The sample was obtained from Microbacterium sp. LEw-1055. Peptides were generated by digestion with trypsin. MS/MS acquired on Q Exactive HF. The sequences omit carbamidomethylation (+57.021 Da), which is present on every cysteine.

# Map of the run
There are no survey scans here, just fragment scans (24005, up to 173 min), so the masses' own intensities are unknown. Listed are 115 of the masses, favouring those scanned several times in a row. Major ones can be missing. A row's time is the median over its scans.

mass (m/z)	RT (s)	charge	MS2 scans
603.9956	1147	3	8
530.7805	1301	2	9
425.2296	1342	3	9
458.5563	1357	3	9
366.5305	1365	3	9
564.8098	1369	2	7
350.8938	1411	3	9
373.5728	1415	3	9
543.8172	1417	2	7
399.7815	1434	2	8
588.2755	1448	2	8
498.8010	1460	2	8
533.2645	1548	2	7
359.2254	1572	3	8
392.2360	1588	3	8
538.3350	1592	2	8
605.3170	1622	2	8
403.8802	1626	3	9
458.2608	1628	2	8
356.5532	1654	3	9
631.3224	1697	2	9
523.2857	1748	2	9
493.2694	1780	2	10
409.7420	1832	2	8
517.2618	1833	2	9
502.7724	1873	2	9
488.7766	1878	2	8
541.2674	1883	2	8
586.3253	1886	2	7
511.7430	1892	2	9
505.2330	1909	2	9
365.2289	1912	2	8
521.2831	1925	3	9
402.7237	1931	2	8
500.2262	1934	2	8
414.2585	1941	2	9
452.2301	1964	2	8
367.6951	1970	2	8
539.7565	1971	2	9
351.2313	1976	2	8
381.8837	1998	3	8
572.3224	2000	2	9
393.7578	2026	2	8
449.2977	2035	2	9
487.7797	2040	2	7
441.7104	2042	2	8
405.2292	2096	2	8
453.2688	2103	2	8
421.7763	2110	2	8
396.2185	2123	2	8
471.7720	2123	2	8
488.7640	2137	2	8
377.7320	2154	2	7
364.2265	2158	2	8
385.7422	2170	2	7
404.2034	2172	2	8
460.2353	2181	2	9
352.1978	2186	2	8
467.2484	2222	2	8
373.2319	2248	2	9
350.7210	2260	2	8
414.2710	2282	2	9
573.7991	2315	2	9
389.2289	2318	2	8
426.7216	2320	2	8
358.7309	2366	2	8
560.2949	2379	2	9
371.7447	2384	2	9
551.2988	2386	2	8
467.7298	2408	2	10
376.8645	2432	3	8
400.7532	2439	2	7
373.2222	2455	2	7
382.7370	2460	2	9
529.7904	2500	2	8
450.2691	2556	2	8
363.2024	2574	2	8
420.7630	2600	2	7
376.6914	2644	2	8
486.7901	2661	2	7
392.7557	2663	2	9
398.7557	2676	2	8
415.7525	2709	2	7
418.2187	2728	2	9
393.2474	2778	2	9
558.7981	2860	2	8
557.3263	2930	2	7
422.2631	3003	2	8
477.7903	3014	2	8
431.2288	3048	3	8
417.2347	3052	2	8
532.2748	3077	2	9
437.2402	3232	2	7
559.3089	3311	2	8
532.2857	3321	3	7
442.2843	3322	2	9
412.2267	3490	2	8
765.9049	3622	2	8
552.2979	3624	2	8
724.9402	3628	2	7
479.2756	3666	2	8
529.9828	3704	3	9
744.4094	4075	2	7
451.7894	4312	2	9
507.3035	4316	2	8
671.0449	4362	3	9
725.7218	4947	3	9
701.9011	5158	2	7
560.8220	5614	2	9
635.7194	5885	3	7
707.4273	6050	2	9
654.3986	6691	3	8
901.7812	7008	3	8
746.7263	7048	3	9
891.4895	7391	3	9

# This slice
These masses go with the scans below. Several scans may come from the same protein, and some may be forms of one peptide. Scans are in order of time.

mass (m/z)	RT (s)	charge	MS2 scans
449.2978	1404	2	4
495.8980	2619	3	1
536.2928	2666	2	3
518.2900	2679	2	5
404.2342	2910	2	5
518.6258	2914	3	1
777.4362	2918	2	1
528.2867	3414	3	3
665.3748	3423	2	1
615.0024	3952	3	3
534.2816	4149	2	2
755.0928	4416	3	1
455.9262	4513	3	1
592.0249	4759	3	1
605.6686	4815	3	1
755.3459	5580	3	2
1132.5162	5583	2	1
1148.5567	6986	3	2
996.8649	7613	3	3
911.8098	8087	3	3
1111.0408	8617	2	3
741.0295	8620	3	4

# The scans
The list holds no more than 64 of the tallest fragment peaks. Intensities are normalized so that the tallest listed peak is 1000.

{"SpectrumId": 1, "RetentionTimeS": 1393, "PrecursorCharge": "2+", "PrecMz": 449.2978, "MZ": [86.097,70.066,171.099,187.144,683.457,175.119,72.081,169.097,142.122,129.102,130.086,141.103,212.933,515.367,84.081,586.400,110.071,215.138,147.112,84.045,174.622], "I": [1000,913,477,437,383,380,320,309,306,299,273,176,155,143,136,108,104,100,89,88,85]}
Identified fragments: y1 = 175.119, y4 = 515.367, y5 = 586.400, y6 = 683.457, b2 = 215.138, a2 = 187.144, int. PA-CO = 141.103, int. PA = 169.097, immonium P = 70.066, immonium V = 72.081, immonium K-NH3 = 84.081, immonium L/I = 86.097
Rank 1: ITPAVLKR
P(correct): 0.75
Alternative assignments: TIPALVKR (prob. 0.05); another sequence or form (prob. 0.20)

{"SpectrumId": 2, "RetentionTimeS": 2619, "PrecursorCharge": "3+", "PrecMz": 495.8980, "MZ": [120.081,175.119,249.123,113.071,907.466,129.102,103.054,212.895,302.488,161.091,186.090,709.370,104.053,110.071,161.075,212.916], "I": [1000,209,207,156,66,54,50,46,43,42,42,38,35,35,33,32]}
Identified fragments: y1 = 175.119, y6 = 709.370, y8 = 907.466, a2 = 249.123, immonium M = 104.053, immonium F = 120.081
Rank 1: FEGMNPTGSFKDR
P(correct): 0.90

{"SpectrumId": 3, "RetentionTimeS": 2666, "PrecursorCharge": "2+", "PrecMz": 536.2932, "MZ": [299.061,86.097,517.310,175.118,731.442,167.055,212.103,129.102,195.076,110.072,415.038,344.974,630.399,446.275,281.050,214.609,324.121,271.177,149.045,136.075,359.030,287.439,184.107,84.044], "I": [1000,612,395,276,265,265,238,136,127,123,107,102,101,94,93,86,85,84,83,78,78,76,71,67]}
Identified fragments: y1 = 175.118, y4 = 446.275, y5 = 517.310, y6 = 630.399, y7 = 731.442, b2 = 212.103, y2-NH3 = 271.177, b2-NH3 = 195.076, b3-NH3 = 324.121, a2 = 184.107, immonium E-H2O = 84.044, immonium L/I = 86.097
Rank 1: NPETIASAIR
P(correct): 0.99

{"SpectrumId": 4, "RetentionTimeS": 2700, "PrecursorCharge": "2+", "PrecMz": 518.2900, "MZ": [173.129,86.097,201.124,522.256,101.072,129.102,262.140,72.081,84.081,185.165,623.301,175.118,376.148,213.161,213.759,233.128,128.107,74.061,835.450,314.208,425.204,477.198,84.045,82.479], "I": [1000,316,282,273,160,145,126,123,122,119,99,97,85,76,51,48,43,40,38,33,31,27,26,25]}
Identified fragments: y2 = 262.140, y3 = 425.204, y4 = 522.256, y5 = 623.301, y7 = 835.450, b2 = 201.124, b3 = 314.208, y1-H2O = 129.102, a1 = 74.061, a2 = 173.129, int. VL-CO = 185.165, int. VL = 213.161, int. PYD = 376.148, int. TPYD = 477.198, immonium V = 72.081, immonium K-NH3 = 84.081, immonium L/I = 86.097
Rank 1: TVLVTPYDK
P(correct): 0.99

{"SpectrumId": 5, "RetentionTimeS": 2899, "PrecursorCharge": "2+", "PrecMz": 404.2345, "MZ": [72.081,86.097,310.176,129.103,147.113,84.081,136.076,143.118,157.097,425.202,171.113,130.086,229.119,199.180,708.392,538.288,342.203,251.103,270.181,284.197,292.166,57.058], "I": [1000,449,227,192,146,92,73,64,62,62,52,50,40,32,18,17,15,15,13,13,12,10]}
Identified fragments: y1 = 147.113, y2 = 310.176, y3 = 425.202, y4 = 538.288, y6 = 708.392, b2 = 157.097, b3 = 270.181, y1-NH3 = 130.086, y2-H2O = 292.166, a2 = 129.103, int. GL-CO = 143.118, int. GL = 171.113, int. ID = 229.119, int. GLI = 284.197, int. LID = 342.203, immonium V = 72.081, immonium K-NH3 = 84.081, immonium L/I = 86.097, immonium Y = 136.076
Rank 1: VGLIDYK
P(correct): 0.99

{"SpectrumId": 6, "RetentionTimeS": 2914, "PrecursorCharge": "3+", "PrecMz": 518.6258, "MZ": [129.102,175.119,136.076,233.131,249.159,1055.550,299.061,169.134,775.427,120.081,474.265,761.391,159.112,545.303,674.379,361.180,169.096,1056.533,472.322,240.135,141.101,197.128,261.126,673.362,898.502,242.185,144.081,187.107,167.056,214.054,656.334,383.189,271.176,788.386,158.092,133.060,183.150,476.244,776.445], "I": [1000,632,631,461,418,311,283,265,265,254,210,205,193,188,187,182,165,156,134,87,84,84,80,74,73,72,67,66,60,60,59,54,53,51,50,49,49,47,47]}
Identified fragments: y1 = 175.119, y3 = 361.180, y4 = 474.265, y5 = 545.303, y6 = 673.362, y7 = 788.386, y10 = 1055.550, b2 = 187.107, y1-NH3 = 158.092, y6-NH3 = 656.334, b2-H2O = 169.096, b3-H2O = 240.135, a2 = 159.112, int. PAVD = 383.189
Rank 1: VSALKPAVDQALADR
P(correct): 0.99

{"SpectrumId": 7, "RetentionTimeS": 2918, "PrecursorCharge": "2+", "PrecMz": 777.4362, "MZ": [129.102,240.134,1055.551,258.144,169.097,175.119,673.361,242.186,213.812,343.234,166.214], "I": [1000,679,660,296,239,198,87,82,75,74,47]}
The same neutral mass as scan 6, in a different charge state and at about the same time. The peaks in common include that scan's y1, y6 and y10.
Identified fragments: y1 = 175.119, y6 = 673.361, y10 = 1055.551, b3 = 258.144, b2-H2O = 169.097, b3-H2O = 240.134, int. LK = 242.186
Rank 1: VSALKPAVDQALADR
P(correct): 0.90

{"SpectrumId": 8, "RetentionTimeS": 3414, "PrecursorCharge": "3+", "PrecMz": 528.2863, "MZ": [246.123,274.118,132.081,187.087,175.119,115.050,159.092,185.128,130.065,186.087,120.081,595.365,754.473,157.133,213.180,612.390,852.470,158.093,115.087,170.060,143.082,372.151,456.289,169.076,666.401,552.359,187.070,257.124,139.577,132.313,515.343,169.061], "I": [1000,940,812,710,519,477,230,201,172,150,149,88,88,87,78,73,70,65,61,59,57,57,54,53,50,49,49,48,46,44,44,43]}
Identified fragments: y1 = 175.119, y4 = 515.343, y5 = 612.390, y7 = 754.473, b2 = 274.118, y1-NH3 = 158.093, y5-NH3 = 595.365, y6-NH3 = 666.401, y8-NH3 = 852.470, a2 = 246.123, int. AA-CO = 115.087, int. AA = 143.082, int. LA-CO = 157.133, int. LA = 185.128, int. AN = 186.087, int. AD = 187.070, int. AAN = 257.124, int. ANAD = 372.151, immonium W = 159.092
Rank 1: SWLAANADAAPALRR
P(correct): 0.90

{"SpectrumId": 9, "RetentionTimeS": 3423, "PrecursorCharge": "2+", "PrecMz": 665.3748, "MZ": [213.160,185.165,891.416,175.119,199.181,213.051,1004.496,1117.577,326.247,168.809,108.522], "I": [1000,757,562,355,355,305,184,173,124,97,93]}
Identified fragments: y1 = 175.119, y8 = 891.416, y9 = 1004.496, y10 = 1117.577, b2 = 213.160, b3 = 326.247, a2 = 185.165
Rank 1: VLLIGSEQSVER
P(correct): 0.90

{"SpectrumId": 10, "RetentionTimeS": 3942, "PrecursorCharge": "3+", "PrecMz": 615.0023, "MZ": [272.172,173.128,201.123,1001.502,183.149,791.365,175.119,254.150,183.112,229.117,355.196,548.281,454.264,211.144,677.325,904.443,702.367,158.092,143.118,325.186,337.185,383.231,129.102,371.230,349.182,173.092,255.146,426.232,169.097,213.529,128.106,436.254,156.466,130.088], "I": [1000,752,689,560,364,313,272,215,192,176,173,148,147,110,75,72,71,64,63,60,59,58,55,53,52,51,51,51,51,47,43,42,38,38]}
Identified fragments: y1 = 175.119, y3 = 349.182, y5 = 548.281, y6 = 677.325, y7 = 791.365, y8 = 904.443, y9 = 1001.502, b2 = 201.123, y1-NH3 = 158.092, b2-H2O = 183.112, b3-H2O = 254.150, b4-H2O = 355.196, b5-H2O = 454.264, a2 = 173.128, int. AT = 173.092, int. PL-CO = 183.149, int. PL = 211.144, int. PLN = 325.186, int. VATV = 371.230
Rank 1: TVATVVTAVPLNEAQSSR
P(correct): 0.90

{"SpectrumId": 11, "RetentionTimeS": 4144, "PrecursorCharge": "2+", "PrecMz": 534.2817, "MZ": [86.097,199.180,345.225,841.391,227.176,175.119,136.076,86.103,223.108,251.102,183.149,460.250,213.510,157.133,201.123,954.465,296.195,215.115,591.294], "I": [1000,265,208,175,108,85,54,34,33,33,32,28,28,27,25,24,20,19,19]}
Identified fragments: y1 = 175.119, y3 = 345.225, y4 = 460.250, y5 = 591.294, y7 = 841.391, y8 = 954.465, b2 = 227.176, y2-NH3 = 215.115, b3-H2O = 296.195, a2 = 199.180, int. LS = 201.123, int. SY-CO = 223.108, int. SY = 251.102, immonium L/I = 86.097, immonium Y = 136.076
Rank 1: ILSYMDIGR
P(correct): 0.99

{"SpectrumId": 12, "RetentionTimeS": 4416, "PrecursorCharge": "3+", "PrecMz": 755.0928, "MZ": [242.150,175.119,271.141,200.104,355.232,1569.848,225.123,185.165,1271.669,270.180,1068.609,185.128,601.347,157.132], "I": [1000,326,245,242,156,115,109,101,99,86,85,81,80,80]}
Identified fragments: y1 = 175.119, y12 = 1271.669, b2 = 242.150, b3 = 355.232, b2-NH3 = 225.123, int. IA-CO = 157.132, int. IA = 185.128, int. LVG = 270.180
Rank 1: LQLVGIAPTVVVDAAHNPHGVR
P(correct): 0.60
Alternative assignments: another sequence or form (prob. 0.40)

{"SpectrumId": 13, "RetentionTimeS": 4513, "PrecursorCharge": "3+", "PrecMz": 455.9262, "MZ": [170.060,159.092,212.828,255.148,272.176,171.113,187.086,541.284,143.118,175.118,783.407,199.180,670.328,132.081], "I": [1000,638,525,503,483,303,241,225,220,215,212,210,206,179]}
Identified fragments: y1 = 175.118, y4 = 541.284, y5 = 670.328, y6 = 783.407, a2 = 272.176, immonium W = 159.092
Rank 1: WIVALLETHQR
P(correct): 0.90

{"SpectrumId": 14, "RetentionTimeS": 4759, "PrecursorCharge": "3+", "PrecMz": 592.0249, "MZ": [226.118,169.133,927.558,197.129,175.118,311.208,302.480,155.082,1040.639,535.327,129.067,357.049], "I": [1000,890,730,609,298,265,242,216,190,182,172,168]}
Identified fragments: y1 = 175.118, y8 = 927.558, y9 = 1040.639, b2 = 129.067, int. GAP = 226.118, int. PGALPV = 535.327
Rank 1: AGAPGALPVLPVVDTIKR
P(correct): 0.60
Alternative assignments: another sequence or form (prob. 0.40)

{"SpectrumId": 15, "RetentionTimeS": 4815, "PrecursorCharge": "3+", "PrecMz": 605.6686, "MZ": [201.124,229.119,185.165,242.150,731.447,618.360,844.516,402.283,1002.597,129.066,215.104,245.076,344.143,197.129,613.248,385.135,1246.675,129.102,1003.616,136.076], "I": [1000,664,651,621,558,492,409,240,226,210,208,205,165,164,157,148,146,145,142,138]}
Identified fragments: y3 = 402.283, y5 = 618.360, y6 = 731.447, y7 = 844.516, y9 = 1002.597, y11 = 1246.675, b2 = 129.066, b3 = 242.150, y1-H2O = 129.102, int. DL-CO = 201.124, int. VD = 215.104, int. DL = 229.119, int. DE = 245.076
Rank 1: GALVDLDEGTLLTDRVK
P(correct): 0.99

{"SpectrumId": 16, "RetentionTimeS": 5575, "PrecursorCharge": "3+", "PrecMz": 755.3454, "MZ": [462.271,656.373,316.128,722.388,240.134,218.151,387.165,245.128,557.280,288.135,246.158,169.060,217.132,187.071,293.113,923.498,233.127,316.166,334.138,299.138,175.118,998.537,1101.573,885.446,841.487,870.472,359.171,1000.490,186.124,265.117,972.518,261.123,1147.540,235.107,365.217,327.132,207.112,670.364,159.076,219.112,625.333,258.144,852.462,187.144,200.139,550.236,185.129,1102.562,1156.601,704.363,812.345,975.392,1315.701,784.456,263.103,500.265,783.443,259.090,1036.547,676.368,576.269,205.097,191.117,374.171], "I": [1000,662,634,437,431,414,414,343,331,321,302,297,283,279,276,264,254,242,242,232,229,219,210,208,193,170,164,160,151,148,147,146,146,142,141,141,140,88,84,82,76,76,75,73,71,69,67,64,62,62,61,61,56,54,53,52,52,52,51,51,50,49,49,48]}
Identified fragments: y2 = 218.151, y3 = 365.217, y4 = 462.271, y5 = 625.333, y6 = 722.388, y7 = 885.446, y8 = 1000.490, y9 = 1147.540, b2 = 187.071, b3 = 334.138, y2-H2O = 200.139, b2-H2O = 169.060, b3-H2O = 316.128, b4-H2O = 387.165, b5-H2O = 550.236, a2 = 159.076, int. PFA = 316.166
Rank 1: EGFAYYEEKFDYPYPFAK
P(correct): 0.99
Looks chimeric with: VRPEQLEALASAGASLLGTSHR/3 at m/z 755.08, with y1 = 175.118, y5 = 557.280, y6 = 670.364, y7 = 783.443, y8 = 870.472, b8 = 923.498, y10 = 998.537, y12 = 1156.601

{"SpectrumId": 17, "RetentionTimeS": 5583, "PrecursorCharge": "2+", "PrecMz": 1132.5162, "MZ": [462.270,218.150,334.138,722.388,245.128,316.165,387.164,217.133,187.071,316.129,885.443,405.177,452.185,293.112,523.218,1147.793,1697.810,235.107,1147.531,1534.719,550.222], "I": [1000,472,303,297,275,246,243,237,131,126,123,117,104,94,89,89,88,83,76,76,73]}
The same neutral mass as scan 16, at another charge and at about the same time. Recurring here: that scan's b2, b3, y2, y4, y6, y7 and y9.
Identified fragments: y2 = 218.150, y4 = 462.270, y6 = 722.388, y7 = 885.443, y9 = 1147.531, b2 = 187.071, b3 = 334.138, b4 = 405.177, b3-H2O = 316.129, b4-H2O = 387.164, b5-H2O = 550.222, int. PF-CO = 217.133, int. AY = 235.107, int. PF = 245.128, int. YE = 293.112, int. PFA = 316.165, int. FDYP = 523.218
Rank 1: EGFAYYEEKFDYPYPFAK
P(correct): 0.90

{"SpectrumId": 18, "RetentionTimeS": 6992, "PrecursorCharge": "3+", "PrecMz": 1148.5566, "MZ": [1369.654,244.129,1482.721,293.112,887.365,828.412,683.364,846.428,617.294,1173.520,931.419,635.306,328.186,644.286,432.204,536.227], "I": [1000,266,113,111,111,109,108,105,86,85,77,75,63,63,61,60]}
Identified fragments: y8 = 931.419, y11 = 1173.520, y13 = 1369.654, y14 = 1482.721, b3 = 244.129, b5 = 536.227, b6 = 635.306, b6-H2O = 617.294, int. YE = 293.112, int. EVV = 328.186, int. FHF = 432.204
Rank 1: TAAYEVVEVLGDAPDFHFIPVGNAGNYTAYSR
P(correct): 0.60
Alternative assignments: another sequence or form (prob. 0.40)

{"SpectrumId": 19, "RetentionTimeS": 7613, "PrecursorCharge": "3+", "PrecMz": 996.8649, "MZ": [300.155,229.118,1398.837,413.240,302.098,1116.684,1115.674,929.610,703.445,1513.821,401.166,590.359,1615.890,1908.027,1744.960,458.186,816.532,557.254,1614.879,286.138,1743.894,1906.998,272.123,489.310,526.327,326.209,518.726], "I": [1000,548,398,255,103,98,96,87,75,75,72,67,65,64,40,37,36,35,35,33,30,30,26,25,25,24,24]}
Identified fragments: y4 = 489.310, y5 = 590.359, y6 = 703.445, y7 = 816.532, y8 = 929.610, y10 = 1115.674, y13 = 1398.837, y15 = 1614.879, y17 = 1906.998, b2 = 229.118, b3 = 300.155, b4 = 413.240, b5 = 526.327, int. GVD = 272.123, int. VDA = 286.138, int. DAD = 302.098, int. VDAD = 401.166, y10 13C = 1116.684, y15 13C = 1615.890
Rank 1: DIALIGVDADVYETDPSVADLLLTSVRK
P(correct): 0.90

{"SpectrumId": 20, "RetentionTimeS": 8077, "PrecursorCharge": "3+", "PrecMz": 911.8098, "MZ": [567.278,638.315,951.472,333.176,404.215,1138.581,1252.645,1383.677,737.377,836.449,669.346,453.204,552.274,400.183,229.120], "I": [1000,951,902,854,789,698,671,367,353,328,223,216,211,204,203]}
Identified fragments: y3 = 333.176, y4 = 404.215, y5 = 567.278, y6 = 638.315, y7 = 737.377, y8 = 836.449, y9 = 951.472, y12 = 1252.645, y13 = 1383.677, b2 = 229.120, b7 = 669.346, b13 = 1138.581, b6-H2O = 552.274, int. DGQV = 400.183
Rank 1: LDGQVGVIGNGAGLVMSTLDVVAYAGEK
P(correct): 0.90

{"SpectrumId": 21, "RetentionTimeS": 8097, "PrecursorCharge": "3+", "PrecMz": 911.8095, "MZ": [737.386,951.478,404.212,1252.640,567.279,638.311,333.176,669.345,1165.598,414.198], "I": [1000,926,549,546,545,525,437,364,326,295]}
Same precursor as scan 20 and at about the same time. The peaks in common include scan 20's b7, y3, y4, y5, y6, y7, y9 and y12.
Identified fragments: y3 = 333.176, y4 = 404.212, y5 = 567.279, y6 = 638.311, y7 = 737.386, y9 = 951.478, y11 = 1165.598, y12 = 1252.640, b4 = 414.198, b7 = 669.345
Rank 1: LDGQVGVIGNGAGLVMSTLDVVAYAGEK
P(correct): 0.90

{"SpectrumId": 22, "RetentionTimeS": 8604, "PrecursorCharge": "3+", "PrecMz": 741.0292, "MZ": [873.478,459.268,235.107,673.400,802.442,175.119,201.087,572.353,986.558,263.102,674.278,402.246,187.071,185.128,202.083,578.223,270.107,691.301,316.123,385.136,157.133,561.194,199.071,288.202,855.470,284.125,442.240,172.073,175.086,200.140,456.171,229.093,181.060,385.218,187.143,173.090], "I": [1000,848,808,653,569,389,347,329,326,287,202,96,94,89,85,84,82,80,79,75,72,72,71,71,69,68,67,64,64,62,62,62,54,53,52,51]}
Identified fragments: y1 = 175.119, y2 = 288.202, y3 = 402.246, y4 = 459.268, y5 = 572.353, y6 = 673.400, y7 = 802.442, y8 = 873.478, y9 = 986.558, b2 = 263.102, b5 = 578.223, b6 = 691.301, y3-NH3 = 385.218, y4-NH3 = 442.240, y8-H2O = 855.470, b5-NH3 = 561.194, b6-NH3 = 674.278, a2 = 235.107, int. IA-CO = 157.133, int. GN = 172.073, int. AE-CO = 173.090, int. IA = 185.128, int. AD = 187.071, int. AE = 201.087, int. SN = 202.083, int. NN = 229.093, int. SNN = 316.123
Rank 1: DFSNNIADAESAIAETIGNLR
P(correct): 0.99

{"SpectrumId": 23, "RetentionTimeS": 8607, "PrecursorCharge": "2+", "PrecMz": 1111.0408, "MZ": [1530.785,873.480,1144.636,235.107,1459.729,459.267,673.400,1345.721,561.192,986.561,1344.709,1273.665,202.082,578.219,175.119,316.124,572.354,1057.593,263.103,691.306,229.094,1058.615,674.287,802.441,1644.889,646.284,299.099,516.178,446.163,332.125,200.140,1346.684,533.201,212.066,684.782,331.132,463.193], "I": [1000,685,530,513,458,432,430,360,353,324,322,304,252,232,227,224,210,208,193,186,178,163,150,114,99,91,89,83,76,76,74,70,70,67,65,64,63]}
The same neutral mass as scan 22, in a different charge state and at about the same time. Recurring here: that scan's b6, y1, y4, y5, y6, y7, y8 and y9.
Identified fragments: y1 = 175.119, y4 = 459.267, y5 = 572.354, y6 = 673.400, y7 = 802.441, y8 = 873.480, y9 = 986.561, y10 = 1057.593, y11 = 1144.636, y12 = 1273.665, y13 = 1344.709, y14 = 1459.729, y15 = 1530.785, b2 = 263.103, b5 = 578.219, b6 = 691.306, b3-H2O = 332.125, b4-H2O = 446.163, b5-NH3 = 561.192, b6-NH3 = 674.287, a2 = 235.107, int. SN = 202.082, int. NN = 229.094, int. SNN = 316.124, int. FSNN = 463.193, y13 13C = 1345.721
Rank 1: DFSNNIADAESAIAETIGNLR
P(correct): 0.99

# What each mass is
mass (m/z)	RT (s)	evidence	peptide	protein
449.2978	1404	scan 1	ITPAVLKR (uncertain)	-
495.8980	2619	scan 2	FEGMNPTGSFKDR	Threonine synthase (A0A147ET49)
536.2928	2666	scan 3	NPETIASAIR	Threonine synthase (A0A147ET49)
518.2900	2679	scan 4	TVLVTPYDK	-
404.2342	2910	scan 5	VGLIDYK	-
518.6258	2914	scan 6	VSALKPAVDQALADR	acsA
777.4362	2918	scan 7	VSALKPAVDQALADR	acsA
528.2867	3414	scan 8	SWLAANADAAPALRR	-
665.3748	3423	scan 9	VLLIGSEQSVER	-
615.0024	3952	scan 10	TVATVVTAVPLNEAQSSR	-
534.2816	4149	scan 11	ILSYMDIGR	-
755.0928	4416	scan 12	LQLVGIAPTVVVDAAHNPHGVR (uncertain)	-
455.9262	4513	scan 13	WIVALLETHQR	serS
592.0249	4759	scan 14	AGAPGALPVLPVVDTIKR (uncertain)	-
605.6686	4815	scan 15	GALVDLDEGTLLTDRVK	-
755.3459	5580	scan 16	EGFAYYEEKFDYPYPFAK	-
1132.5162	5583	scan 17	EGFAYYEEKFDYPYPFAK	-
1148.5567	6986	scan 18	TAAYEVVEVLGDAPDFHFIPVGNAGNYTAYSR (uncertain)	Threonine synthase (A0A147ET49), if the peptide is right
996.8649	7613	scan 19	DIALIGVDADVYETDPSVADLLLTSVRK	-
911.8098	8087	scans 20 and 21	LDGQVGVIGNGAGLVMSTLDVVAYAGEK	-
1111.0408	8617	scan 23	DFSNNIADAESAIAETIGNLR	-
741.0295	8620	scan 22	DFSNNIADAESAIAETIGNLR	-

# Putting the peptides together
- Scans 2 and 3: 2 peptides of Threonine synthase (NS220_16735, A0A147ET49, Microbacterium testaceum). These scans cover residues 52-64 and 234-243 of its 360 residues. Scan 18 may belong here too.